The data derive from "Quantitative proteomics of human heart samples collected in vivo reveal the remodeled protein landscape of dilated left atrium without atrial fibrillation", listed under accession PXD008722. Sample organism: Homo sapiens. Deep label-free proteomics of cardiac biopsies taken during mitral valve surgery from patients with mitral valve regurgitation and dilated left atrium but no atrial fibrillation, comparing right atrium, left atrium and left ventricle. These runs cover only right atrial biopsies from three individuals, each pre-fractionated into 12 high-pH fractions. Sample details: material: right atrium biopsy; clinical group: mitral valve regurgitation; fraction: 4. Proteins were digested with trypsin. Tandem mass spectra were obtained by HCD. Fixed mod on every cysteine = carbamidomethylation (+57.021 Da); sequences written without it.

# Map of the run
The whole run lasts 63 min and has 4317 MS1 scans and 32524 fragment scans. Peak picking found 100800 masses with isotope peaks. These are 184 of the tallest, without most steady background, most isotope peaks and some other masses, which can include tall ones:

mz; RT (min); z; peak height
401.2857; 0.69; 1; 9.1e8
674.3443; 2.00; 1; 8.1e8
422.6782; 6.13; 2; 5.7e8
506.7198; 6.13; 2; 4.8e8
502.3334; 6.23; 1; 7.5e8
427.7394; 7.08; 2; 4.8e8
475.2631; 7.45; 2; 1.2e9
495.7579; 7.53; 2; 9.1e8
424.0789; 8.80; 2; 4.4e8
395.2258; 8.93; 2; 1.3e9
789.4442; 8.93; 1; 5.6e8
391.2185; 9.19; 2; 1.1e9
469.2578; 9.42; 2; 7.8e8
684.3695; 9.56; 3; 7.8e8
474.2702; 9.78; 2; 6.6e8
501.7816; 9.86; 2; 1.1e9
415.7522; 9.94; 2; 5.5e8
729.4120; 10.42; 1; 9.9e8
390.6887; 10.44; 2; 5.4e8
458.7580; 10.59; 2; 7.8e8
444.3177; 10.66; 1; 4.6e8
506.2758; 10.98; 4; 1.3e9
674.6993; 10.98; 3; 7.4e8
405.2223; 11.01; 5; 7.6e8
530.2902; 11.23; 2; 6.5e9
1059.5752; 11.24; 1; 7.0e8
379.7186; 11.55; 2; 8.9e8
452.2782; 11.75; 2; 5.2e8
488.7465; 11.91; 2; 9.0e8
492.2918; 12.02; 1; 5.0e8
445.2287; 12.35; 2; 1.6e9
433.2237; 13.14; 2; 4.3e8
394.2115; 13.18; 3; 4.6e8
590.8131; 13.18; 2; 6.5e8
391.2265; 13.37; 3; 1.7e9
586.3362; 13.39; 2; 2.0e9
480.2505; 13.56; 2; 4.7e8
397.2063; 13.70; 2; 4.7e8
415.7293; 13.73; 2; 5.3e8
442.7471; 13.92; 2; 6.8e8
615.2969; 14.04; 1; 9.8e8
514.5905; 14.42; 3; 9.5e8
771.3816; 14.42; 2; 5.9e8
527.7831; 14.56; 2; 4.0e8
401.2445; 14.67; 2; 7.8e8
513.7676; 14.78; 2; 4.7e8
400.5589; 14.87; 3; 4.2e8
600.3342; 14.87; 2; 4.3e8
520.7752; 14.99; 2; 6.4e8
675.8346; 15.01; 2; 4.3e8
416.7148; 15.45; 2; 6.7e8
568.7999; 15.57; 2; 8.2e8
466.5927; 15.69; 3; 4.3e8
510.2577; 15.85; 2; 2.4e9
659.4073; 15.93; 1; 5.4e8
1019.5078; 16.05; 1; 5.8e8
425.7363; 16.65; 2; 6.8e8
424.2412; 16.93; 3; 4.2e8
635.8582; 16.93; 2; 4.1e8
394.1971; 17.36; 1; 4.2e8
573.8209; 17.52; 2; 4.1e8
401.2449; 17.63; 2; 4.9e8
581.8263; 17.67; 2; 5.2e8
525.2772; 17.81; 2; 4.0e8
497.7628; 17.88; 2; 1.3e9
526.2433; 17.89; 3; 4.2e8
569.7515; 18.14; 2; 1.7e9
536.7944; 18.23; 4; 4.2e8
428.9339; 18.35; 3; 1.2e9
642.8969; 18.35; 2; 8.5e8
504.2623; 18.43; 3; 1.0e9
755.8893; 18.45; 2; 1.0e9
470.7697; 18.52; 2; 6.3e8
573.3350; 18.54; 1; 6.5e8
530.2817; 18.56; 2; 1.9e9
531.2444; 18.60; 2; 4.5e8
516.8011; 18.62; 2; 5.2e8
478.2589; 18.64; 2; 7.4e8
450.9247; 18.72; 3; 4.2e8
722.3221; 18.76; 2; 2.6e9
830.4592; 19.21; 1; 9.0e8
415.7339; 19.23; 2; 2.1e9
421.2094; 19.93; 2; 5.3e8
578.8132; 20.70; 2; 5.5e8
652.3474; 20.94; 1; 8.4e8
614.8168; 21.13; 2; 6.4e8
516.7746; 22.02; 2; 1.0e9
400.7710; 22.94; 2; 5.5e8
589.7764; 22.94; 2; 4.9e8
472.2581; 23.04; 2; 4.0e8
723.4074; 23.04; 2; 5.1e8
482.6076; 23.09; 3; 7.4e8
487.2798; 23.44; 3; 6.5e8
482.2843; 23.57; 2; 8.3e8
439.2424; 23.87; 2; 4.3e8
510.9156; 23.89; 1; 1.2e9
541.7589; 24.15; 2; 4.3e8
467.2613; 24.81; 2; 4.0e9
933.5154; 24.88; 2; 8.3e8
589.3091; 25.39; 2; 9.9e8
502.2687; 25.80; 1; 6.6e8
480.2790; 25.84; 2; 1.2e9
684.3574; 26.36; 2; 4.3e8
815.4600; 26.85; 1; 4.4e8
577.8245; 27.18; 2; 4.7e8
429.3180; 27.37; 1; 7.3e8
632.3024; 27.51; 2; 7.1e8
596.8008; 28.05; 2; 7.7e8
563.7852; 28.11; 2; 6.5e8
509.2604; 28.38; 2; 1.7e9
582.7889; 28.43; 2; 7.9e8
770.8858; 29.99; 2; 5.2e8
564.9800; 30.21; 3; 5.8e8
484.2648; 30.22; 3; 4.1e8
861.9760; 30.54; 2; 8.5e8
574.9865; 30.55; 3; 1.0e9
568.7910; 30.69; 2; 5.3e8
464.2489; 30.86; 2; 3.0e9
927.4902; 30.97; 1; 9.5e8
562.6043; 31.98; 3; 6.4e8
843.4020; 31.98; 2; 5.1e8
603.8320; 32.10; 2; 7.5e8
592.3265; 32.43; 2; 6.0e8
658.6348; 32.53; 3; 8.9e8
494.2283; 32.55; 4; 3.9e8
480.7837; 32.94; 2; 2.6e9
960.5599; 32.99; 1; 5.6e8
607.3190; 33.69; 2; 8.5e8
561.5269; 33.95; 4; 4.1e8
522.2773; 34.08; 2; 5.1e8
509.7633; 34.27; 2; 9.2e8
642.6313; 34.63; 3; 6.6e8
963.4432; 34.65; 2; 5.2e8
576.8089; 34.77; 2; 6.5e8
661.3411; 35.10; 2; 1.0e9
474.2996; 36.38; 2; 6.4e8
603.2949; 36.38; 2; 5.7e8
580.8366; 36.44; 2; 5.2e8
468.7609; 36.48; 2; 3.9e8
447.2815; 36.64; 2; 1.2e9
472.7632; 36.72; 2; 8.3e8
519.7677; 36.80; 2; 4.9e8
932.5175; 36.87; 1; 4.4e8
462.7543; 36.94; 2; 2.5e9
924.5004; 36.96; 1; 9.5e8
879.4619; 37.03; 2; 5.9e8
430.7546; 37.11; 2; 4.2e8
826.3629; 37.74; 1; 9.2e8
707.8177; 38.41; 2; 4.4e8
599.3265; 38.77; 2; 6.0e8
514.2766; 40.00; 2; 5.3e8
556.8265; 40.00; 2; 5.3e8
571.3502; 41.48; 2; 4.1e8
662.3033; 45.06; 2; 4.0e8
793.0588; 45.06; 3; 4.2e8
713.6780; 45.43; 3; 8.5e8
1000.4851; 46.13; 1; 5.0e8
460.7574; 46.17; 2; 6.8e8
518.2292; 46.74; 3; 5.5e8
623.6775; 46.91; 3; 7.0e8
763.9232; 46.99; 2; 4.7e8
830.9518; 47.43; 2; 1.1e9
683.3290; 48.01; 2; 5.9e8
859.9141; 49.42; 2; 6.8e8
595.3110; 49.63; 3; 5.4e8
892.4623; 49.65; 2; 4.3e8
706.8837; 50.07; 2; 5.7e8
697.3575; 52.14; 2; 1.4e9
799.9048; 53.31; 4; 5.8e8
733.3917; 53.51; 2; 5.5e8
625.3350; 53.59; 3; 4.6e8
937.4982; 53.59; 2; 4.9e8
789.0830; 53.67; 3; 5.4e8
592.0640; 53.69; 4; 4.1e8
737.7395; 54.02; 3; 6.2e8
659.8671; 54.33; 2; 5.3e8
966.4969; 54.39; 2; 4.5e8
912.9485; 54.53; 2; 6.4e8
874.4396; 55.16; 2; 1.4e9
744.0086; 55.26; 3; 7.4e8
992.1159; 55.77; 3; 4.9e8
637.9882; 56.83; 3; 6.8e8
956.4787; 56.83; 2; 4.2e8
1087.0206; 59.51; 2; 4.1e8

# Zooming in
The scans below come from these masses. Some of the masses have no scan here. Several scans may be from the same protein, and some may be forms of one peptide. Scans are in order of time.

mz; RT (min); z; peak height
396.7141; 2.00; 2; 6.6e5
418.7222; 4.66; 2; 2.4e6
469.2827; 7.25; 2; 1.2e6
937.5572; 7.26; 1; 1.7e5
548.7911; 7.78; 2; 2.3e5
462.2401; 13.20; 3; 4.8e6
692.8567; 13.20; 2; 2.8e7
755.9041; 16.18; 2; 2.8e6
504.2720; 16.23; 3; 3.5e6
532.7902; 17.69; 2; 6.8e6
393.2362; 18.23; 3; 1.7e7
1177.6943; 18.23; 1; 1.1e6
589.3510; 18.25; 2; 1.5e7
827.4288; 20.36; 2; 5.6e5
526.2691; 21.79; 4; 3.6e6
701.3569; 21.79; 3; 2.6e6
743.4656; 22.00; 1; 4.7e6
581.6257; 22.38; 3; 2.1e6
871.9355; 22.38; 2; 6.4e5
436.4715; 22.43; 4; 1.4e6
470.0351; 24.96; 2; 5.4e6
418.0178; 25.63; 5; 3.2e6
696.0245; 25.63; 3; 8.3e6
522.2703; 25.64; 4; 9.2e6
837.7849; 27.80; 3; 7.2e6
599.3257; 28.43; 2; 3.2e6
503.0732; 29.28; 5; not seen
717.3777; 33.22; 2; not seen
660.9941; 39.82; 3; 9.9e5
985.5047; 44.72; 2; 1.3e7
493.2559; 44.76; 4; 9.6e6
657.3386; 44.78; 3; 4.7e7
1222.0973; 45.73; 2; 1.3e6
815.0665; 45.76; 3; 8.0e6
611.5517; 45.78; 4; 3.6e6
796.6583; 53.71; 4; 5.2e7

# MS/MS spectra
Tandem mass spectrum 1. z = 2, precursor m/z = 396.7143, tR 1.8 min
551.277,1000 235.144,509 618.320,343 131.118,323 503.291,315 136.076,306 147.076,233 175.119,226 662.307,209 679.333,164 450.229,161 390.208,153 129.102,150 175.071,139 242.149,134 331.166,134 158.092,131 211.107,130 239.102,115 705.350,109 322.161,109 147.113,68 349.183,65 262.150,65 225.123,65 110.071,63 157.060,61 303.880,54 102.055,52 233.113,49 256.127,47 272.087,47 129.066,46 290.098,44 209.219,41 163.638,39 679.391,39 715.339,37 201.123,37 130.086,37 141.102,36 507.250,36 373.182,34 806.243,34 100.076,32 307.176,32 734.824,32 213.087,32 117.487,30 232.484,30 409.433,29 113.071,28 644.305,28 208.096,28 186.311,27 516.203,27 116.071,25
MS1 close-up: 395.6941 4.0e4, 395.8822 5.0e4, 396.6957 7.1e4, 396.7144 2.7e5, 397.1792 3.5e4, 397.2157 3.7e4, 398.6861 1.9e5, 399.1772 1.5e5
Putative IDs: {"LQTTSSR": "high"}
From: GRAM domain-containing protein 4 (GRAMD4, Q6IC98)
Marked peaks: [(147.076, "internal-SS-CO"), (157.060, "internal-SS-H2O"), (158.092, "y1-NH3"), (175.071, "internal-SS"), (175.119, "y1"), (225.123, "b2-NH3"), (242.149, "b2"), (262.150, "y2"), (331.166, "y6-H2O^2+"), (349.183, "y3"), (450.229, "y4"), (551.277, "y5"), (662.307, "y6-NH3"), (679.333, "y6")]

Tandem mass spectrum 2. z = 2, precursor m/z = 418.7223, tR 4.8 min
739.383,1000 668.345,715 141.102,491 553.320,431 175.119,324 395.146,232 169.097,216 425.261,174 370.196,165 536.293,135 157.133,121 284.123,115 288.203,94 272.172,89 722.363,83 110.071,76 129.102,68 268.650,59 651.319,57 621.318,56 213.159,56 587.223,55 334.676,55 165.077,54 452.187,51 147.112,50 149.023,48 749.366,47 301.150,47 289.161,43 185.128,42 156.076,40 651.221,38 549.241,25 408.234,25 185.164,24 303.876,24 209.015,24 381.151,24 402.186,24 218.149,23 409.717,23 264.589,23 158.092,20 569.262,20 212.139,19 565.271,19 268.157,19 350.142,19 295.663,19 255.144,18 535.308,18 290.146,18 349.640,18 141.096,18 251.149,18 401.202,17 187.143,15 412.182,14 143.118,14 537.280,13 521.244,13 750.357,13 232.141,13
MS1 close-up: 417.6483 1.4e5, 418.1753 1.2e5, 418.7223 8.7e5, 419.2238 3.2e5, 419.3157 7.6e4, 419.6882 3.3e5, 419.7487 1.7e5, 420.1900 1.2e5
Putative IDs: {"PADQHLR": "high"}
From: COX assembly mitochondrial protein homolog (CMC1, Q7Z7K0)
Marked peaks: [(110.071, "H immonium"), (141.102, "a2"), (158.092, "y1-NH3"), (169.097, "b2"), (175.119, "y1"), (251.149, "internal-HL"), (268.650, "y4-NH3^2+"), (284.123, "b3"), (288.203, "y2"), (334.676, "y5^2+"), (370.196, "y6^2+"), (381.151, "internal-DQH"), (408.234, "y3-NH3"), (409.717, "parent-H2O^2+"), (412.182, "b4"), (425.261, "y3"), (452.187, "internal-ADQH"), (521.244, "a5"), (535.308, "y4-H2O"), (536.293, "y4-NH3"), (549.241, "b5"), (553.320, "y4"), (651.319, "y5-NH3"), (668.345, "y5"), (722.363, "y6-NH3"), (739.383, "y6")]

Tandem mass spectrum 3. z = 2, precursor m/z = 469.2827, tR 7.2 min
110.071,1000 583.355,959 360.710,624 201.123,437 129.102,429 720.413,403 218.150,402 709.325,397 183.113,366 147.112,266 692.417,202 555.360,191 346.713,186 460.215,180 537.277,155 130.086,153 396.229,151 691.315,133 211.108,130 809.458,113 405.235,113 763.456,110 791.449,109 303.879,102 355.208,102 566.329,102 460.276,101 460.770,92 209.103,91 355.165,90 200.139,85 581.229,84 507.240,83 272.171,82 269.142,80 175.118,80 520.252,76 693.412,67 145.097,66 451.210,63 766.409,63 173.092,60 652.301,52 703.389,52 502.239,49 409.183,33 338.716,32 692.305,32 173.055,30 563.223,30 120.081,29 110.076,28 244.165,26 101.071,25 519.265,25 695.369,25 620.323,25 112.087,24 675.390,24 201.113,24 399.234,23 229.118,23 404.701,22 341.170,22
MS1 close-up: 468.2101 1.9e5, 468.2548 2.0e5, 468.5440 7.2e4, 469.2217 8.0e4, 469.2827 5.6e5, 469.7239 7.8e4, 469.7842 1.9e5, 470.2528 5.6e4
Putative IDs: {"RIEALHAK": "fairly high"}
From: Charged multivesicular body protein 7 (CHMP7, Q8WUX9)
Marked peaks: [(110.071, "H immonium"), (112.087, "R-NH3 immonium"), (129.102, "y1-H2O"), (130.086, "y1-NH3"), (147.112, "y1"), (200.139, "y2-H2O"), (201.123, "y2-NH3"), (209.103, "internal-HA"), (218.150, "y2"), (355.208, "y3"), (360.710, "b6^2+"), (396.229, "b7^2+"), (399.234, "b3"), (460.276, "parent-H2O^2+"), (460.770, "parent-NH3^2+"), (555.360, "a5"), (566.329, "b5-NH3"), (583.355, "b5"), (692.417, "a6"), (703.389, "b6-NH3"), (720.413, "b6"), (763.456, "a7"), (791.449, "b7")]

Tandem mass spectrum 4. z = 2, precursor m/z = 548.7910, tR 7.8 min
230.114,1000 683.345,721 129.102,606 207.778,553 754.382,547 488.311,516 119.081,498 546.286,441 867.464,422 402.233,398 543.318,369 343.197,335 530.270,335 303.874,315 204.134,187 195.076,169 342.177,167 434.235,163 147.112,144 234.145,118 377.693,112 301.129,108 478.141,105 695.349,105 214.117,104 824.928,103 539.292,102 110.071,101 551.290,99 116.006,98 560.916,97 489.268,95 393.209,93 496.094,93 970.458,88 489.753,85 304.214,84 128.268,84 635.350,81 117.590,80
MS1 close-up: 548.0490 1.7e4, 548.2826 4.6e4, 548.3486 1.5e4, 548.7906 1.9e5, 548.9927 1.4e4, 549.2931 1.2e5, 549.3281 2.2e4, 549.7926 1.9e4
Putative IDs: {"TQLAHGSPTGK": "high"}
From: PDZ domain-containing protein GIPC3 (GIPC3, Q8TF64)
Marked peaks: [(110.071, "H immonium"), (129.102, "y1-H2O"), (147.112, "y1"), (204.134, "y2"), (230.114, "b2"), (342.177, "y7^2+"), (343.197, "b3"), (377.693, "y8^2+"), (402.233, "y4"), (434.235, "y9^2+"), (489.268, "y5"), (489.753, "y10-NH3^2+"), (546.286, "y6"), (551.290, "b5"), (683.345, "y7"), (695.349, "b7"), (754.382, "y8"), (867.464, "y9")]

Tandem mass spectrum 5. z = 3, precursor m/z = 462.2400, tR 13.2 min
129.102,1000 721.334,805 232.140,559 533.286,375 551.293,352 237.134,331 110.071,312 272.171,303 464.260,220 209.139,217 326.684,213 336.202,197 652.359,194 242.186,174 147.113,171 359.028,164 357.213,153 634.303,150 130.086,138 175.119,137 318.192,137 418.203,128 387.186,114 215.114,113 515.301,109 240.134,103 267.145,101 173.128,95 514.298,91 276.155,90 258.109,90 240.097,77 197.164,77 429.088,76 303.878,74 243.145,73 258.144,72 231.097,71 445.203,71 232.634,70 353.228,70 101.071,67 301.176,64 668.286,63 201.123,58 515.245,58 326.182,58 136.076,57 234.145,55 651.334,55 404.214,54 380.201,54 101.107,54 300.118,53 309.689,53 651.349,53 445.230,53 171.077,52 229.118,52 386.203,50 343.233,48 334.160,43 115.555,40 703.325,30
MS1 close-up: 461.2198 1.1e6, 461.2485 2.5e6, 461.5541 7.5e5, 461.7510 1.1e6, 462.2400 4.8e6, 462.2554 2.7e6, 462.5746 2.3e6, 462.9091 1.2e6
Putative IDs: {"HVVQSISTQ(deam)QEK": "fairly high"}
From: ATP synthase peripheral stalk subunit b, mitochondrial (ATP5PB, P24539)
Marked peaks: [(101.071, "Q immonium"), (101.107, "K immonium"), (110.071, "H immonium"), (129.102, "y1-H2O"), (130.086, "y1-NH3"), (147.113, "y1"), (173.128, "internal-SI-CO"), (201.123, "internal-SI"), (209.139, "a2"), (231.097, "internal-TQ(deam)"), (232.634, "b4^2+"), (237.134, "b2"), (258.109, "internal-Q(deam)Q"), (258.144, "y2-H2O"), (267.145, "b5-H2O^2+"), (276.155, "y2"), (318.192, "b3-H2O"), (336.202, "b3"), (386.203, "y3-H2O"), (387.186, "y3-NH3"), (404.214, "y3"), (464.260, "b4"), (515.245, "y4-H2O"), (533.286, "b5-H2O"), (551.293, "b5"), (634.303, "y5"), (703.325, "y6-H2O"), (721.334, "y6")]

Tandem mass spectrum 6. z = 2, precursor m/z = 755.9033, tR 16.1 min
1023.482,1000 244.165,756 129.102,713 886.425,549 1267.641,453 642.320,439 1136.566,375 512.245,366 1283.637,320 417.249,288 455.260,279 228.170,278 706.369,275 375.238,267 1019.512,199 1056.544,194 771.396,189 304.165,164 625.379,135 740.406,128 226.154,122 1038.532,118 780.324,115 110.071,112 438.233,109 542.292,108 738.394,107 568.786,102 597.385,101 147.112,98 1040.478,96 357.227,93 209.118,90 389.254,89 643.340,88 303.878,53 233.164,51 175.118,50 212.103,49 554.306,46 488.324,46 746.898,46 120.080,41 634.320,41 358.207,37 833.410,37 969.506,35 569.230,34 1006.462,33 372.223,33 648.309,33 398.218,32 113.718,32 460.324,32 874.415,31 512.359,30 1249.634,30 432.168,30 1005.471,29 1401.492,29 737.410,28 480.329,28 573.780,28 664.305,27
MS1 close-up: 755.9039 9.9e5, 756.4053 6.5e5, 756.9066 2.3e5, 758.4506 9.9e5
Putative IDs: {"VKFIHDQTSPNPK": "high"}
From: Tricarboxylate transport protein, mitochondrial (SLC25A1, P53007)
Marked peaks: [(110.071, "H immonium"), (120.080, "F immonium"), (129.102, "y1-H2O"), (147.112, "y1"), (212.103, "internal-PN"), (226.154, "y2-H2O"), (228.170, "b2"), (244.165, "y2"), (357.227, "b3-H2O"), (358.207, "y3"), (375.238, "b3"), (389.254, "internal-KFI"), (398.218, "internal-FIH"), (432.168, "internal-DQTS"), (438.233, "y4-NH3"), (455.260, "y4"), (460.324, "a4"), (488.324, "b4"), (512.245, "y9^2+"), (542.292, "y5"), (568.786, "y10^2+"), (597.385, "a5"), (625.379, "b5"), (634.320, "b11^2+"), (642.320, "y11^2+"), (643.340, "y6"), (706.369, "y12^2+"), (740.406, "b6"), (746.898, "parent-H2O^2+"), (771.396, "y7"), (886.425, "y8"), (969.506, "b8"), (1005.471, "y9-H2O"), (1006.462, "y9-NH3"), (1023.482, "y9"), (1038.532, "b9-H2O"), (1056.544, "b9"), (1136.566, "y10"), (1249.634, "b11-H2O"), (1267.641, "b11"), (1283.637, "y11")]

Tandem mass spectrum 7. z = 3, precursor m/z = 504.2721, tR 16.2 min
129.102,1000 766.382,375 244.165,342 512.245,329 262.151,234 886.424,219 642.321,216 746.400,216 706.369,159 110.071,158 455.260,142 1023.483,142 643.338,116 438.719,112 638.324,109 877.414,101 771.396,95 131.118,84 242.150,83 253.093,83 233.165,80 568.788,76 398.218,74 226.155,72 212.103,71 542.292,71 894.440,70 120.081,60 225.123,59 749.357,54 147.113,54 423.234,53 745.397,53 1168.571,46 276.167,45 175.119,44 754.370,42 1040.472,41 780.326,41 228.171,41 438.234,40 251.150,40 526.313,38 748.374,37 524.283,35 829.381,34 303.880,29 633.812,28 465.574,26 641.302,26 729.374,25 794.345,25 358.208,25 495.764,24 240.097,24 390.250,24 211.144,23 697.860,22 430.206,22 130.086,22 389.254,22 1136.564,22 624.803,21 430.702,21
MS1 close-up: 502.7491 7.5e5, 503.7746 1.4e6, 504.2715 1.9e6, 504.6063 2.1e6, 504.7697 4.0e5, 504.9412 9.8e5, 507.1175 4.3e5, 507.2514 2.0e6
Same neutral mass as scan 6, in a different charge state and at about the same time. Recurring here: scan 6's y7, y8, y9, y9^2+, y10, y10^2+, y11^2+ and y12^2+.
Putative IDs: {"VKFIHDQTSPNPK": "high"}
From: Tricarboxylate transport protein, mitochondrial (SLC25A1, P53007)
Marked peaks: [(110.071, "H immonium"), (120.081, "F immonium"), (129.102, "y1-H2O"), (130.086, "y1-NH3"), (147.113, "y1"), (211.144, "b2-NH3"), (212.103, "internal-PN"), (226.155, "y2-H2O"), (228.171, "b2"), (244.165, "y2"), (251.150, "internal-IH"), (253.093, "internal-HD"), (358.208, "y3"), (389.254, "internal-KFI"), (398.218, "internal-FIH"), (438.234, "y4-NH3"), (455.260, "y4"), (512.245, "y9^2+"), (524.283, "y5-H2O"), (526.313, "internal-KFIH"), (542.292, "y5"), (568.788, "y10^2+"), (633.812, "y11-NH3^2+"), (642.321, "y11^2+"), (643.338, "y6"), (697.860, "y12-NH3^2+"), (706.369, "y12^2+"), (754.370, "y7-NH3"), (771.396, "y7"), (886.424, "y8"), (1023.483, "y9"), (1136.564, "y10")]
Further peaks fit a co-eluting peptide: IQQNTFTR, charge 2, m/z 504.27; its peaks: y1 175.119, b2 242.150, y2 276.167, y3 423.234, y5 638.324, y6 766.382, y7 894.440

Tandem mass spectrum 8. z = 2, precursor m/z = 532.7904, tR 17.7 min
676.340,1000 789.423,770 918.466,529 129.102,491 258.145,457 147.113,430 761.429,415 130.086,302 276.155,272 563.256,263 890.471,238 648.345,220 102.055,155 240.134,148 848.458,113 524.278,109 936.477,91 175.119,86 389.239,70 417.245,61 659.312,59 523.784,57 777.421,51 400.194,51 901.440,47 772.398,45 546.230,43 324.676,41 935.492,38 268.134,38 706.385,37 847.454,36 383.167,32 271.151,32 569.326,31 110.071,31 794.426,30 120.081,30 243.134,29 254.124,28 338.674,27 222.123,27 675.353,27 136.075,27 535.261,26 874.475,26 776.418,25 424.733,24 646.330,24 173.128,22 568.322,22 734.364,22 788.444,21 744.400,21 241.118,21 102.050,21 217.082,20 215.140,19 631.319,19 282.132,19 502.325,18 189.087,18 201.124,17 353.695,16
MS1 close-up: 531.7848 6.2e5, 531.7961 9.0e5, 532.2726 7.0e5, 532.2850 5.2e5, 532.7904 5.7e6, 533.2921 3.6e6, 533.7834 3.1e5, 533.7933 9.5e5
Putative IDs: {"NREYLIEK": "high"}
From: STE20/SPS1-related proline-alanine-rich protein kinase (STK39, Q9UEW8)
Marked peaks: [(102.055, "E immonium"), (129.102, "y1-H2O"), (130.086, "y1-NH3"), (136.075, "Y immonium"), (147.113, "y1"), (215.140, "internal-IE-CO"), (243.134, "internal-IE"), (254.124, "b2-NH3"), (258.145, "y2-H2O"), (271.151, "b2"), (276.155, "y2"), (282.132, "b4^2+"), (338.674, "b5^2+"), (383.167, "b3-NH3"), (389.239, "y3"), (400.194, "b3"), (502.325, "y4"), (523.784, "parent-H2O^2+"), (524.278, "parent-NH3^2+"), (535.261, "a4"), (546.230, "b4-NH3"), (563.256, "b4"), (648.345, "a5"), (659.312, "b5-NH3"), (676.340, "b5"), (761.429, "a6"), (772.398, "b6-NH3"), (776.418, "y6-H2O"), (789.423, "b6"), (794.426, "y6"), (890.471, "a7"), (901.440, "b7-NH3"), (918.466, "b7")]

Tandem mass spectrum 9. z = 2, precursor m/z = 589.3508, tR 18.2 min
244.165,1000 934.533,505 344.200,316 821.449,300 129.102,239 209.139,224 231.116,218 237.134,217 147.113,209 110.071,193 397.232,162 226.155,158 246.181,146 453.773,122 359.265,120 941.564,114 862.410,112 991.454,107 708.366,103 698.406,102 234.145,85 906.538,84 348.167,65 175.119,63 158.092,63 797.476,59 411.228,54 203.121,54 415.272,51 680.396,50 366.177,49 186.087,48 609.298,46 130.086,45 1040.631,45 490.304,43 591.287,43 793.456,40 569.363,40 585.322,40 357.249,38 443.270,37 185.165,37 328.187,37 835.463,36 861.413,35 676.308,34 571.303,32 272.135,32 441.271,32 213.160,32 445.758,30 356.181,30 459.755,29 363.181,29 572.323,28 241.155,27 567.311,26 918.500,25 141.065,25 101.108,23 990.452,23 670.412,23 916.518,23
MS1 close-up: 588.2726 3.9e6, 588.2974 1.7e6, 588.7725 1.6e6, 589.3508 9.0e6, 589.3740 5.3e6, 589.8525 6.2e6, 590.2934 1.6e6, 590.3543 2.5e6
Putative IDs: {"HVEKDVLIPK": "high"}
From: COX assembly mitochondrial protein homolog (CMC1, Q7Z7K0)
Marked peaks: [(101.108, "K immonium"), (110.071, "H immonium"), (129.102, "y1-H2O"), (130.086, "y1-NH3"), (147.113, "y1"), (185.165, "internal-VL-CO"), (209.139, "a2"), (213.160, "internal-VL"), (226.155, "y2-H2O"), (237.134, "b2"), (244.165, "y2"), (328.187, "internal-DVL"), (348.167, "b3-H2O"), (357.249, "y3"), (366.177, "b3"), (411.228, "b7^2+"), (441.271, "internal-DVLI"), (591.287, "b5-H2O"), (609.298, "b5"), (708.366, "b6"), (793.456, "a7"), (821.449, "b7"), (906.538, "a8"), (916.518, "b8-H2O"), (934.533, "b8"), (941.564, "y8"), (1040.631, "y9")]

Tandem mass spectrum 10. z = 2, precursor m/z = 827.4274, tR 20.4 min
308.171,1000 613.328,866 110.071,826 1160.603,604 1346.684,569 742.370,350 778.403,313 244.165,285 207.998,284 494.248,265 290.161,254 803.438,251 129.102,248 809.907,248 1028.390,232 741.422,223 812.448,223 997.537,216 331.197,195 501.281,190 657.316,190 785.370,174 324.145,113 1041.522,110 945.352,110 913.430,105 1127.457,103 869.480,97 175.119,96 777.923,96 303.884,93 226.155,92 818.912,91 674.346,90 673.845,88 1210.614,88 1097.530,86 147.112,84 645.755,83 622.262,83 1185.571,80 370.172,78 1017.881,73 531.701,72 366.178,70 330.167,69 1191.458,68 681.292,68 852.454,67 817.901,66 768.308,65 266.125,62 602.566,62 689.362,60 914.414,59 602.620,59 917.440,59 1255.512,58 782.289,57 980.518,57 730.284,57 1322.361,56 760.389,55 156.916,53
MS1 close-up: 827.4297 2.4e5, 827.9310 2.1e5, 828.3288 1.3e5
Putative IDs: unknown

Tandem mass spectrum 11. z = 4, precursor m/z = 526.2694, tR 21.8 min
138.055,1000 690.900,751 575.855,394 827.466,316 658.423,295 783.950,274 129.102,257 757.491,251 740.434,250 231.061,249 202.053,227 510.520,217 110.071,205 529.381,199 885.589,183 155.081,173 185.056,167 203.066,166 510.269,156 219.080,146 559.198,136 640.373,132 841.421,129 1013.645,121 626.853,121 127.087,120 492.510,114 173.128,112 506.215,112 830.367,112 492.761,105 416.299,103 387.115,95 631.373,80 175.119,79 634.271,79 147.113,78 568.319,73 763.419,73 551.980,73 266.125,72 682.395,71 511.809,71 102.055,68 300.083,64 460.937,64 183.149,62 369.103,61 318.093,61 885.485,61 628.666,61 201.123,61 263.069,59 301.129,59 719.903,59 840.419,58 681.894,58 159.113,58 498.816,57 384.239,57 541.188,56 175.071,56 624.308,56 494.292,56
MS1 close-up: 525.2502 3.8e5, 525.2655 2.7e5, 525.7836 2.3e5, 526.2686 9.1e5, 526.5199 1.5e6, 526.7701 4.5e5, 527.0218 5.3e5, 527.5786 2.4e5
Putative IDs: {"AM(ox)DDSSVTEHQKVELLRK": "high"}
From: Carnitine O-acetyltransferase (CRAT, P43155)
Marked peaks: [(102.055, "E immonium"), (110.071, "H immonium"), (129.102, "y1-H2O"), (147.113, "y1"), (155.081, "b2-CH4SO"), (173.128, "internal-VT-CO"), (175.071, "internal-SS"), (185.056, "internal-DS-H2O"), (201.123, "internal-VT"), (203.066, "internal-DS"), (219.080, "b2"), (231.061, "internal-DD"), (263.069, "internal-M(ox)D"), (266.125, "internal-HQ"), (300.083, "internal-DDS-H2O"), (318.093, "internal-DDS"), (384.239, "y9^3+"), (416.299, "y3"), (460.937, "y11^3+"), (498.816, "y8-NH3^2+"), (510.269, "parent-CH4SO^4+"), (510.520, "parent-CH4SO^4+ M+1"), (529.381, "y4"), (551.980, "y14^3+"), (559.198, "b6-CH4SO"), (575.855, "y9^2+"), (628.666, "y16^3+"), (631.373, "y10-H2O^2+"), (640.373, "y10^2+"), (658.423, "y5"), (681.894, "y11-H2O^2+"), (682.395, "y11-H2O^2+ M+1"), (690.900, "y11^2+"), (740.434, "y12^2+"), (757.491, "y6"), (783.950, "y13^2+"), (827.466, "y14^2+"), (885.589, "y7"), (1013.645, "y8")]

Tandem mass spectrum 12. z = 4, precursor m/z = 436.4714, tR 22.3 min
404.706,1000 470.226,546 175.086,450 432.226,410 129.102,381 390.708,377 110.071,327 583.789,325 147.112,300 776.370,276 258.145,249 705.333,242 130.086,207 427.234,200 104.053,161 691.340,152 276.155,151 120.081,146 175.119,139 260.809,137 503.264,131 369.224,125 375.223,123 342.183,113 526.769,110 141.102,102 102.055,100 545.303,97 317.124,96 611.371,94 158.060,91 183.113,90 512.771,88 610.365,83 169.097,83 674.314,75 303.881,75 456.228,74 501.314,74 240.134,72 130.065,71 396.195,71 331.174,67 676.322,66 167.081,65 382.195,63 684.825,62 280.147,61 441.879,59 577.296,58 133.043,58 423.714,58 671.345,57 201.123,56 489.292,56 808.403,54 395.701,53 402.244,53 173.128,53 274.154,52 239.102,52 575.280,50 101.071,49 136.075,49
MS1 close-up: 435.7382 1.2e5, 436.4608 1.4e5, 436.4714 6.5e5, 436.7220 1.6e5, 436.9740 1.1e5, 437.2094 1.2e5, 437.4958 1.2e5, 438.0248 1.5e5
Putative IDs: {"RKEQEHMINW(ox)VEK": "fairly high"}
From: ATP synthase peripheral stalk subunit b, mitochondrial (ATP5PB, P24539)
Marked peaks: [(101.071, "Q immonium"), (102.055, "E immonium"), (104.053, "M immonium"), (110.071, "H immonium"), (129.102, "y1-H2O"), (130.086, "y1-NH3"), (147.112, "y1"), (258.145, "y2-H2O"), (276.155, "y2"), (280.147, "y4-H2O^2+"), (317.124, "internal-NW(ox)"), (375.223, "y3"), (395.701, "b6-H2O^2+"), (396.195, "b6-NH3^2+"), (404.706, "b6^2+"), (470.226, "b7^2+"), (526.769, "b8^2+"), (575.280, "b9-NH3^2+"), (577.296, "y4"), (583.789, "b9^2+"), (671.345, "b5"), (674.314, "y5-NH3"), (684.825, "b10^2+"), (691.340, "y5"), (808.403, "b6")]

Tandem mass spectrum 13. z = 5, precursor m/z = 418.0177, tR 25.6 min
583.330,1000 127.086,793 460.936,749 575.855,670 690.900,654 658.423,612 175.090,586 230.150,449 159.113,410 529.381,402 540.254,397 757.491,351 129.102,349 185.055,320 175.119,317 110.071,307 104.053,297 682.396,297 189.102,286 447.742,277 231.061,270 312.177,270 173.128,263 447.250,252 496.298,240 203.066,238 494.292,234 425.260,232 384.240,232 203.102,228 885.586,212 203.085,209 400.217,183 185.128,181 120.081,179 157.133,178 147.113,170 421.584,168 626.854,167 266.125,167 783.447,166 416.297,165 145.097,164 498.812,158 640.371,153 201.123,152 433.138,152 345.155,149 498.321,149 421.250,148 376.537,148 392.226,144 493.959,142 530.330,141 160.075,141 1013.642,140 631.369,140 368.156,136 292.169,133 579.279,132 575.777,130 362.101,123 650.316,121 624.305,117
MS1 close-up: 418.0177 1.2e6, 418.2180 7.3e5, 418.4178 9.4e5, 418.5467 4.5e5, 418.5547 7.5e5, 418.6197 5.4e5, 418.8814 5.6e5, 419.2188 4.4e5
Relative to scan 11, this peptide measures about 16.00 Da lighter. Recurring here: that scan's y6, y7, y8, y9^2+, y9^3+, y10^2+, y11^2+ and y11^3+. Moved by the same mass: scan 11's b2 to 203.085.
Putative IDs: {"AMDDSSVTEHQKVELLRK": "high"}
From: Carnitine O-acetyltransferase (CRAT, P43155)
Marked peaks: [(104.053, "M immonium"), (110.071, "H immonium"), (129.102, "y1-H2O"), (147.113, "y1"), (173.128, "internal-VT-CO"), (175.090, "a2"), (185.055, "internal-DS-H2O"), (201.123, "internal-VT"), (203.066, "internal-DS"), (203.085, "b2"), (231.061, "internal-DD"), (266.125, "internal-HQ"), (362.101, "internal-MDD"), (368.156, "internal-TEH"), (384.240, "y9^3+"), (416.297, "y3"), (433.138, "b4"), (460.936, "y11^3+"), (493.959, "y12^3+"), (494.292, "y12^3+ M+1"), (498.321, "y8-H2O^2+"), (498.812, "y8-NH3^2+"), (529.381, "y4"), (575.855, "y9^2+"), (631.369, "y10-H2O^2+"), (640.371, "y10^2+"), (658.423, "y5"), (690.900, "y11^2+"), (757.491, "y6"), (885.586, "y7"), (1013.642, "y8")]

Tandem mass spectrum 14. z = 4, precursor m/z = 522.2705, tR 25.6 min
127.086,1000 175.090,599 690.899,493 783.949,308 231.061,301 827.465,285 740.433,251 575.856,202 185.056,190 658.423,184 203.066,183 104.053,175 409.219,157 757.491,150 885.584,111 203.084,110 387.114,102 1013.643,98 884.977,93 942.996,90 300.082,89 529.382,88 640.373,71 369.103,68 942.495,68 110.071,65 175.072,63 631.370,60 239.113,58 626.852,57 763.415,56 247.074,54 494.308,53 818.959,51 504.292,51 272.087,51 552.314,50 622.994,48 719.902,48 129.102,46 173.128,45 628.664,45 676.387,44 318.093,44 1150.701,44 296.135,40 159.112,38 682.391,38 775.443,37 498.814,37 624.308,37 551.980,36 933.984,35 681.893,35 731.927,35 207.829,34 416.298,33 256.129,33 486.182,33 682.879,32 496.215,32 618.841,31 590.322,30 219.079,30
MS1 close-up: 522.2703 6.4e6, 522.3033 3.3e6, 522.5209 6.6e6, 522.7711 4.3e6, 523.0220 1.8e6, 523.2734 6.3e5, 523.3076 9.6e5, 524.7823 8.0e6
Same neutral mass as scan 13, at another charge and at about the same time. The peaks in common include that scan's y4, y5, y6, y7, y8, y9^2+, y10^2+ and y11^2+.
Putative IDs: {"AMDDSSVTEHQKVELLRK": "high"}
From: Carnitine O-acetyltransferase (CRAT, P43155)
Marked peaks: [(104.053, "M immonium"), (110.071, "H immonium"), (129.102, "y1-H2O"), (175.072, "internal-SS"), (175.090, "a2"), (185.056, "internal-DS-H2O"), (203.066, "internal-DS"), (203.084, "b2"), (219.079, "internal-MD-CO"), (231.061, "internal-DD"), (247.074, "internal-MD"), (300.082, "internal-DDS-H2O"), (318.093, "internal-DDS"), (416.298, "y3"), (496.215, "internal-TEHQ"), (498.814, "y8-NH3^2+"), (529.382, "y4"), (551.980, "y14^3+"), (552.314, "y14^3+ M+1"), (575.856, "y9^2+"), (590.322, "y15^3+"), (628.664, "y16^3+"), (631.370, "y10-H2O^2+"), (640.373, "y10^2+"), (658.423, "y5"), (681.893, "y11-H2O^2+"), (682.391, "y11-NH3^2+"), (690.899, "y11^2+"), (731.927, "y12-NH3^2+"), (740.433, "y12^2+"), (757.491, "y6"), (775.443, "y13-NH3^2+"), (783.949, "y13^2+"), (818.959, "y14-NH3^2+"), (827.465, "y14^2+"), (884.977, "y15^2+"), (885.584, "y7"), (933.984, "y16-NH3^2+"), (942.495, "y16^2+"), (942.996, "y16^2+ M+1"), (1013.643, "y8"), (1150.701, "y9")]

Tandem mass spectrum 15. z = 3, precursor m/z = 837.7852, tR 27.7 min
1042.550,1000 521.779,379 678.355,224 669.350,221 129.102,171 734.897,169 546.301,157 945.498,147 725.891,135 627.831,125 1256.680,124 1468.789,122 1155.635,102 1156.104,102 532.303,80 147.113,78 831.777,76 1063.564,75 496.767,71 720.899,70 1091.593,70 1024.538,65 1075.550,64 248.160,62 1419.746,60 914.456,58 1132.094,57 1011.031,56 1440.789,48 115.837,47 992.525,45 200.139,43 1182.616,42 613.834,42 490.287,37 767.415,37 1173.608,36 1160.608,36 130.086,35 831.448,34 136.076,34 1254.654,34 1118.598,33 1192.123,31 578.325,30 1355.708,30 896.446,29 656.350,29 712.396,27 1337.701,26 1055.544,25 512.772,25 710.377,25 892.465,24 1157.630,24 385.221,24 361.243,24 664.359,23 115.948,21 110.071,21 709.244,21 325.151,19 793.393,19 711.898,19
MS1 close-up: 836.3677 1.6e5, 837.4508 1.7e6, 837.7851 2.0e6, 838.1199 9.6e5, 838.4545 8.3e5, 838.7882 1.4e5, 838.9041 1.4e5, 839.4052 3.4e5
Putative IDs: not identified

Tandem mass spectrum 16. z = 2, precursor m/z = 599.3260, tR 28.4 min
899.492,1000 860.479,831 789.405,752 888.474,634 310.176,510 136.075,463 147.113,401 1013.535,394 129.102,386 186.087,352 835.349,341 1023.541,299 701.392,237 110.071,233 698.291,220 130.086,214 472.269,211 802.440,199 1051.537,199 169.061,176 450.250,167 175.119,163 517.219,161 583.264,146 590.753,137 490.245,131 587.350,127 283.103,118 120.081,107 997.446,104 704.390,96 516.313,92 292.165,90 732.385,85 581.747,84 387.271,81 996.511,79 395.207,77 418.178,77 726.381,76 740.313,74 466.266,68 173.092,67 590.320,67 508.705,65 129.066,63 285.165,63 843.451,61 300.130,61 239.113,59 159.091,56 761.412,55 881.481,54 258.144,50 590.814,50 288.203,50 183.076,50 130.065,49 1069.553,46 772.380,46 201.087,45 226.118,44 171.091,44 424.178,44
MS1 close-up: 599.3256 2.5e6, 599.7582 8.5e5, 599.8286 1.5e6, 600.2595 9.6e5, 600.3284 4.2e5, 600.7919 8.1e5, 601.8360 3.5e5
Putative IDs: {"RAIMPYGVYK": "high"}
From: Arginyl-tRNA--protein transferase 1 (ATE1, O95260)
Marked peaks: [(129.102, "y1-H2O"), (130.086, "y1-NH3"), (136.075, "Y immonium"), (147.113, "y1"), (285.165, "b5^2+"), (292.165, "y2-H2O"), (310.176, "y2"), (395.207, "b7^2+"), (466.266, "y4"), (472.269, "b4"), (590.320, "parent-H2O^2+"), (590.814, "parent-NH3^2+"), (704.390, "a6"), (726.381, "y6"), (732.385, "b6"), (761.412, "a7"), (772.380, "b7-NH3"), (789.405, "b7"), (860.479, "a8"), (888.474, "b8"), (1023.541, "a9"), (1051.537, "b9")]

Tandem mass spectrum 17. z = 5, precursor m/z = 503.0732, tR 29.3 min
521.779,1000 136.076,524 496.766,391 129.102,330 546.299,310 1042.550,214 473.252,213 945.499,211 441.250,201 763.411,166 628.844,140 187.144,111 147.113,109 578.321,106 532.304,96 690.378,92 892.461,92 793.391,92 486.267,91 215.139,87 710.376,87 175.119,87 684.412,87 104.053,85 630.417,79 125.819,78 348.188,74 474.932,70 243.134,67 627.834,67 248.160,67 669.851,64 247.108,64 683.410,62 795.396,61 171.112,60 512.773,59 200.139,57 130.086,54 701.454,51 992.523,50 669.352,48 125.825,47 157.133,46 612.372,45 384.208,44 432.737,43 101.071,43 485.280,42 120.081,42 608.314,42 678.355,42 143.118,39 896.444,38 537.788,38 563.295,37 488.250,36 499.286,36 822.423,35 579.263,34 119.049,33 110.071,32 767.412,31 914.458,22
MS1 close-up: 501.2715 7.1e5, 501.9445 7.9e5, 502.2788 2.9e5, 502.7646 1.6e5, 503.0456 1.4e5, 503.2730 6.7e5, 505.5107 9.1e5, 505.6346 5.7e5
Putative IDs: unknown

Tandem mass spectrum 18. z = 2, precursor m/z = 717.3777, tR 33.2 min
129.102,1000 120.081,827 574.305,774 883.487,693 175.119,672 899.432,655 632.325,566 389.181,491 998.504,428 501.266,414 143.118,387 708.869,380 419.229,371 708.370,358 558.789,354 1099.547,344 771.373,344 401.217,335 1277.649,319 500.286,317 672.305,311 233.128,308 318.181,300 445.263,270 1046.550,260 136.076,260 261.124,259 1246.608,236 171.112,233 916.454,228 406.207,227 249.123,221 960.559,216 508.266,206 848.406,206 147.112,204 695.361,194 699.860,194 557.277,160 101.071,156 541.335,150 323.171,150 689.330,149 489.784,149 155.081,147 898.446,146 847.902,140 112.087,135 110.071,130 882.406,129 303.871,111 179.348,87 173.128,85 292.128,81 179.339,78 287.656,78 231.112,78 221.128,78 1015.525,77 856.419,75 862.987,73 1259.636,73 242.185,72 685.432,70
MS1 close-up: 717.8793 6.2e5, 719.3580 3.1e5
Putative IDs: {"GIFTVQVDENRR": "high"}
From: Laminin subunit alpha-2 (LAMA2, P24043)
Marked peaks: [(101.071, "Q immonium"), (112.087, "R-NH3 immonium"), (120.081, "F immonium"), (143.118, "a2"), (171.112, "b2"), (175.119, "y1"), (221.128, "internal-FT-CO"), (231.112, "internal-FT-H2O"), (249.123, "internal-FT"), (318.181, "b3"), (401.217, "b4-H2O"), (419.229, "b4"), (445.263, "y3"), (500.286, "b5-H2O"), (508.266, "y8^2+"), (557.277, "y4-NH3"), (558.789, "y9^2+"), (574.305, "y4"), (632.325, "y10^2+"), (672.305, "y5-NH3"), (689.330, "y5"), (708.370, "parent-H2O^2+"), (708.869, "parent-NH3^2+"), (771.373, "y6-NH3"), (898.446, "y7-H2O"), (899.432, "y7-NH3"), (916.454, "y7"), (998.504, "y8-NH3"), (1015.525, "y8"), (1099.547, "y9-NH3"), (1246.608, "y10-NH3"), (1259.636, "b11")]

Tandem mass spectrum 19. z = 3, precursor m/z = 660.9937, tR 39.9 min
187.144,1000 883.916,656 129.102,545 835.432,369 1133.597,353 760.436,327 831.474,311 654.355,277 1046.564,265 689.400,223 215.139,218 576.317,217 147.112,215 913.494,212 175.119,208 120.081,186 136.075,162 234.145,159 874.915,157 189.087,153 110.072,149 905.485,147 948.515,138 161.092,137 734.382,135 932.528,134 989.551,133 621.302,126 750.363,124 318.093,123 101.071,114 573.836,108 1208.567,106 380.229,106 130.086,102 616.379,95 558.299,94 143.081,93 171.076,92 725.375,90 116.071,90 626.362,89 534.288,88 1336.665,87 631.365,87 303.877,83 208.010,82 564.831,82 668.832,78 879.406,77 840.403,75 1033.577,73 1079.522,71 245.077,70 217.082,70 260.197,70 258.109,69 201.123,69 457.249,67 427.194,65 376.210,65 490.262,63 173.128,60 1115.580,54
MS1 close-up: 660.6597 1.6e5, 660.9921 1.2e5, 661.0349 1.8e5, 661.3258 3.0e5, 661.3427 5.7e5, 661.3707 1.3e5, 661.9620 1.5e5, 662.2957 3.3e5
Putative IDs: {"TLSDDIKESLESEGKN(deam)SK": "high"}
From: Arginyl-tRNA--protein transferase 1 (ATE1, O95260)
Marked peaks: [(129.102, "y1-H2O"), (130.086, "y1-NH3"), (147.112, "y1"), (187.144, "a2"), (215.139, "b2"), (234.145, "y2"), (318.093, "internal-SDD"), (534.288, "y5"), (668.832, "y12^2+"), (725.375, "y13^2+"), (750.363, "y7"), (840.403, "y15^2+"), (874.915, "y16-H2O^2+"), (879.406, "y8"), (883.916, "y16^2+"), (1079.522, "y10"), (1208.567, "y11"), (1336.665, "y12")]

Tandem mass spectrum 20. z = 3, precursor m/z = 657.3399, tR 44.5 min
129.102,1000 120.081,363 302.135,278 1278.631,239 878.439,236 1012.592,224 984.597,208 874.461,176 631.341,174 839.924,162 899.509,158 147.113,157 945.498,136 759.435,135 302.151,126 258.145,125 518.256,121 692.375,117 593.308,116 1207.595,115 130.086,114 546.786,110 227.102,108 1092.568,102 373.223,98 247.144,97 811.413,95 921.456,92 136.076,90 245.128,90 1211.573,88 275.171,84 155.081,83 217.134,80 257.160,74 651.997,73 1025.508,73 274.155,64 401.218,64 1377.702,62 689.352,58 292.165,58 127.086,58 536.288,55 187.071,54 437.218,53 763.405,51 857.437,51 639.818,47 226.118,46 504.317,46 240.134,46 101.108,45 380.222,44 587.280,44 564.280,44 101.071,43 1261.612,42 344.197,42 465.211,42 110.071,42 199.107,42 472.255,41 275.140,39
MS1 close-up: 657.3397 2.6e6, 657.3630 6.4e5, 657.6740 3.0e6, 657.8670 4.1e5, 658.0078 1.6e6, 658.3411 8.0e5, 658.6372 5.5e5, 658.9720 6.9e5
Putative IDs: {"KYGPFVADFADKLNEQK": "high"}
From: ATP synthase peripheral stalk subunit b, mitochondrial (ATP5PB, P24539)
Marked peaks: [(101.071, "Q immonium"), (101.108, "a1"), (120.081, "F immonium"), (127.086, "internal-GP-CO"), (129.102, "y1-H2O"), (130.086, "y1-NH3"), (136.076, "Y immonium"), (147.113, "y1"), (155.081, "internal-GP"), (187.071, "internal-AD"), (217.134, "internal-PF-CO"), (245.128, "internal-PF"), (247.144, "internal-FV"), (257.160, "y2-H2O"), (258.145, "y2-NH3"), (274.155, "b2-H2O"), (275.140, "b2-NH3"), (275.171, "y2"), (292.165, "b2"), (302.151, "internal-GPF"), (344.197, "internal-PFV"), (380.222, "y6^2+"), (401.218, "internal-GPFV"), (465.211, "internal-YGPF"), (518.256, "y4"), (546.786, "y9^2+"), (593.308, "b5"), (631.341, "y5"), (639.818, "y11^2+"), (689.352, "y12^2+"), (692.375, "b6"), (759.435, "y6"), (763.405, "b7"), (811.413, "y14^2+"), (839.924, "y15^2+"), (857.437, "y7-NH3"), (874.461, "y7"), (878.439, "b8"), (921.456, "y16^2+"), (945.498, "y8"), (1025.508, "b9"), (1092.568, "y9"), (1207.595, "y10"), (1211.573, "b11"), (1261.612, "y11-NH3"), (1278.631, "y11"), (1377.702, "y12")]

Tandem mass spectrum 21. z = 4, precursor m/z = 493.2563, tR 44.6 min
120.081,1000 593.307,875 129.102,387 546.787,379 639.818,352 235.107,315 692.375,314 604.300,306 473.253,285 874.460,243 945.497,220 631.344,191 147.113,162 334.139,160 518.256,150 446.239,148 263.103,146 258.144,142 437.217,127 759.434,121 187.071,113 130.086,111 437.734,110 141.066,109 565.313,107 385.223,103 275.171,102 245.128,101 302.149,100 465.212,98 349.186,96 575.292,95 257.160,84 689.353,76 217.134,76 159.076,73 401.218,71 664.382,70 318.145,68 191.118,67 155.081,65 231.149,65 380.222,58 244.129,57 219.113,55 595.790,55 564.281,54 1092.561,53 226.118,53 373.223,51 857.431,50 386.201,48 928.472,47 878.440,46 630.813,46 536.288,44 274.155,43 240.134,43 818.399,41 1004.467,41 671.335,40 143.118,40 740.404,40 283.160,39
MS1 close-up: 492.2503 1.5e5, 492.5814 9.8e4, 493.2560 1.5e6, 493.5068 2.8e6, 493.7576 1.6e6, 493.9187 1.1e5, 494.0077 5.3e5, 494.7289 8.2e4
The same neutral mass as scan 20, at another charge and at about the same time. The peaks in common include that scan's y6, y6^2+, y7, y8, y9, y9^2+, y11^2+ and y12^2+.
Putative IDs: {"KYGPFVADFADKLNEQK": "high"}
From: ATP synthase peripheral stalk subunit b, mitochondrial (ATP5PB, P24539)
Marked peaks: [(120.081, "F immonium"), (129.102, "y1-H2O"), (130.086, "y1-NH3"), (147.113, "y1"), (155.081, "internal-GP"), (159.076, "internal-AD-CO"), (187.071, "internal-AD"), (191.118, "internal-FA-CO"), (217.134, "internal-PF-CO"), (219.113, "internal-FA"), (235.107, "internal-DF-CO"), (244.129, "internal-DK"), (245.128, "internal-PF"), (257.160, "y2-H2O"), (258.144, "y2-NH3"), (263.103, "internal-DF"), (274.155, "b2-H2O"), (275.171, "y2"), (302.149, "internal-GPF"), (318.145, "internal-YGP"), (334.139, "internal-ADF"), (349.186, "b3"), (380.222, "y6^2+"), (386.201, "y3-H2O"), (401.218, "internal-GPFV"), (437.734, "y7^2+"), (446.239, "b4"), (465.212, "internal-YGPF"), (473.253, "y8^2+"), (518.256, "y4"), (546.787, "y9^2+"), (565.313, "a5"), (575.292, "b5-H2O"), (593.307, "b5"), (595.790, "y10-NH3^2+"), (604.300, "y10^2+"), (630.813, "y11-H2O^2+"), (631.344, "y5"), (639.818, "y11^2+"), (664.382, "a6"), (689.353, "y12^2+"), (692.375, "b6"), (759.434, "y6"), (857.431, "y7-NH3"), (874.460, "y7"), (878.440, "b8"), (928.472, "y8-NH3"), (945.497, "y8"), (1092.561, "y9")]

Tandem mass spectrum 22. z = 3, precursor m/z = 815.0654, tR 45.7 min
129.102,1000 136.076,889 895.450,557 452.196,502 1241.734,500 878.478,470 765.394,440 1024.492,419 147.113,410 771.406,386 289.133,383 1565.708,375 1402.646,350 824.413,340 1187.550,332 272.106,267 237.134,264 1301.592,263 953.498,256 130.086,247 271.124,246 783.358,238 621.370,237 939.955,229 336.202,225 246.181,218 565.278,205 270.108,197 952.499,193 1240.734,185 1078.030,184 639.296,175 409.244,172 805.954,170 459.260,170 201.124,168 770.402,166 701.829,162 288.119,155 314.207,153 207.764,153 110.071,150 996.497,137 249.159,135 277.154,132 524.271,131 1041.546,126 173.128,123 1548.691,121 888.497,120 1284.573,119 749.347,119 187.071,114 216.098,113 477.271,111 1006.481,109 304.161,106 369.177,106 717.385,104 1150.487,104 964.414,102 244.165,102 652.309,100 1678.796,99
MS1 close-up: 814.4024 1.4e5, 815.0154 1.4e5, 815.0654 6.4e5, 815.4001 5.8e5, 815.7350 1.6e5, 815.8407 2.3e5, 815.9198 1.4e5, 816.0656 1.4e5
Putative IDs: {"CKYISLIYTNYEAGKDDYVK": "high"}
From: Glutathione S-transferase P (GSTP1, P09211)
Marked peaks: [(129.102, "y1-H2O"), (130.086, "y1-NH3"), (136.076, "Y immonium"), (147.113, "y1"), (173.128, "internal-IS-CO"), (201.124, "internal-IS"), (216.098, "internal-TN"), (246.181, "y2"), (249.159, "internal-YI-CO"), (271.124, "b2-H2O"), (272.106, "b2-NH3"), (277.154, "internal-YI"), (289.133, "b2"), (314.207, "internal-ISL"), (409.244, "y3"), (452.196, "b3"), (477.271, "internal-YISL"), (524.271, "y4"), (565.278, "b4"), (639.296, "y5"), (652.309, "b5"), (701.829, "y12^2+"), (765.394, "b6"), (783.358, "y13^2+"), (824.413, "y7"), (878.478, "b7"), (895.450, "y8"), (939.955, "y16^2+"), (996.497, "y17^2+"), (1006.481, "y9-H2O"), (1024.492, "y9"), (1041.546, "b8"), (1078.030, "y18^2+"), (1187.550, "y10"), (1284.573, "y11-NH3"), (1301.592, "y11"), (1402.646, "y12"), (1548.691, "y13-NH3"), (1565.708, "y13"), (1678.796, "y14")]

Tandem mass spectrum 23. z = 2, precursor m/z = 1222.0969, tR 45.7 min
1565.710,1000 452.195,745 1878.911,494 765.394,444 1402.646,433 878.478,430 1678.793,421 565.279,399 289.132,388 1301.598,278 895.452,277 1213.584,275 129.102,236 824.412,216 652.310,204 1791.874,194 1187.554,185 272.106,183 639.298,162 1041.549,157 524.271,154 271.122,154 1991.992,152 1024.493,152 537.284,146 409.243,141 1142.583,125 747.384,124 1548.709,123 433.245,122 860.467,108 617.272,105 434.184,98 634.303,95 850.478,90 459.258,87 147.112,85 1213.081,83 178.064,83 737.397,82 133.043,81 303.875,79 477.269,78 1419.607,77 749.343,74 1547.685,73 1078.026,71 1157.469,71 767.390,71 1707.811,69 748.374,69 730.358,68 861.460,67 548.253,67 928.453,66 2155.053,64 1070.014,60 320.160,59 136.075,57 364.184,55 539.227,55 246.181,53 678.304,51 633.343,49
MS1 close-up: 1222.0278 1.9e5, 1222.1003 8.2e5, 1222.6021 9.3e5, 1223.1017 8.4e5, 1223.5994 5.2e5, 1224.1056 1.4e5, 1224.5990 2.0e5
The same neutral mass as scan 22, at another charge and at about the same time. Shared peaks include scan 22's y8, y9, y10, y11, y12, y13, y14 and y18^2+.
Putative IDs: {"CKYISLIYTNYEAGKDDYVK": "high"}
From: Glutathione S-transferase P (GSTP1, P09211)
Marked peaks: [(129.102, "y1-H2O"), (133.043, "a1"), (136.075, "Y immonium"), (147.112, "y1"), (246.181, "y2"), (271.122, "b2-H2O"), (272.106, "b2-NH3"), (289.132, "b2"), (364.184, "internal-YIS"), (409.243, "y3"), (434.184, "b3-H2O"), (452.195, "b3"), (477.269, "internal-YISL"), (524.271, "y4"), (537.284, "a4"), (548.253, "b4-NH3"), (565.279, "b4"), (634.303, "b5-H2O"), (639.298, "y5"), (652.310, "b5"), (737.397, "a6"), (747.384, "b6-H2O"), (748.374, "b6-NH3"), (765.394, "b6"), (767.390, "y6"), (824.412, "y7"), (850.478, "a7"), (860.467, "b7-H2O"), (861.460, "b7-NH3"), (878.478, "b7"), (895.452, "y8"), (1024.493, "y9"), (1041.549, "b8"), (1078.026, "y18^2+"), (1142.583, "b9"), (1187.554, "y10"), (1213.081, "parent-H2O^2+"), (1213.584, "parent-NH3^2+"), (1301.598, "y11"), (1402.646, "y12"), (1547.685, "y13-H2O"), (1565.710, "y13"), (1678.793, "y14"), (1791.874, "y15"), (1878.911, "y16"), (1991.992, "y17"), (2155.053, "y18")]

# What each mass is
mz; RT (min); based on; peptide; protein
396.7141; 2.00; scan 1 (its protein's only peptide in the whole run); LQTTSSR; GRAMD4 (rests on one peptide)
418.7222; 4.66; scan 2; PADQHLR; CMC1
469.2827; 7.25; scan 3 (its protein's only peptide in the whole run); RIEALHAK; CHMP7 (rests on one peptide)
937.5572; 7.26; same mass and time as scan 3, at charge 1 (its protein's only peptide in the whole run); RIEALHAK; CHMP7 (rests on one peptide)
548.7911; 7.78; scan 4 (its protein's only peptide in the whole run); TQLAHGSPTGK; GIPC3 (rests on one peptide)
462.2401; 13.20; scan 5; HVVQSISTQ(deam)QEK; ATP5PB
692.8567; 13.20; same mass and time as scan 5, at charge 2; HVVQSISTQ(deam)QEK; ATP5PB
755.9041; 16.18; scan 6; VKFIHDQTSPNPK; SLC25A1
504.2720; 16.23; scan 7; VKFIHDQTSPNPK; SLC25A1
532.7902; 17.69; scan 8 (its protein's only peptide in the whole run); NREYLIEK; STK39 (rests on one peptide)
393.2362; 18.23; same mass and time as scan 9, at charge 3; HVEKDVLIPK; CMC1
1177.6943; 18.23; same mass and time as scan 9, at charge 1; HVEKDVLIPK; CMC1
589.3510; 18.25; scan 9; HVEKDVLIPK; CMC1
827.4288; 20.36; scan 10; not assigned; -
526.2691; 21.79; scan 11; AM(ox)DDSSVTEHQKVELLRK; CRAT
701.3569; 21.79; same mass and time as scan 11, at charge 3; AM(ox)DDSSVTEHQKVELLRK; CRAT
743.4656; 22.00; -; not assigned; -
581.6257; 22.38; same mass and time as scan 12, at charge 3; RKEQEHMINW(ox)VEK; ATP5PB
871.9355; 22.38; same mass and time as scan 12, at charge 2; RKEQEHMINW(ox)VEK; ATP5PB
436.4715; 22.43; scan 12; RKEQEHMINW(ox)VEK; ATP5PB
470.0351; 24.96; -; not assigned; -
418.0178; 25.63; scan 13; AMDDSSVTEHQKVELLRK; CRAT
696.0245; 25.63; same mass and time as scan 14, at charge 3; AMDDSSVTEHQKVELLRK; CRAT
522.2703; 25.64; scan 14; AMDDSSVTEHQKVELLRK; CRAT
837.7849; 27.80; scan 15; not assigned; -
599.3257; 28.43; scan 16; RAIMPYGVYK; ATE1
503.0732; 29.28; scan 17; not assigned; -
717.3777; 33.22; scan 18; GIFTVQVDENRR; LAMA2
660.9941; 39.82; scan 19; TLSDDIKESLESEGKN(deam)SK; ATE1
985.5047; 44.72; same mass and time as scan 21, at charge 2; KYGPFVADFADKLNEQK; ATP5PB
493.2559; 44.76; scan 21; KYGPFVADFADKLNEQK; ATP5PB
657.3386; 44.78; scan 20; KYGPFVADFADKLNEQK; ATP5PB
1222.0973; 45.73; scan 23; CKYISLIYTNYEAGKDDYVK; GSTP1
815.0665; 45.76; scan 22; CKYISLIYTNYEAGKDDYVK; GSTP1
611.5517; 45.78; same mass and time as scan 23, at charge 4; CKYISLIYTNYEAGKDDYVK; GSTP1
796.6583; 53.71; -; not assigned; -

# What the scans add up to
- Scans 2 and 9: 2 peptides of COX assembly mitochondrial protein homolog (CMC1, Q7Z7K0). These scans cover residues 5-21 of its 106 residues.
- Scans 5, 12, 20 and 21: 3 peptides of ATP synthase peripheral stalk subunit b, mitochondrial (ATP5PB, P24539). These scans cover residues 115-131 and 209-233 of its 256 residues.
- Scans 16 and 19: 2 peptides of Arginyl-tRNA--protein transferase 1 (ATE1, O95260). These scans cover residues 142-159 and 477-486 of its 518 residues.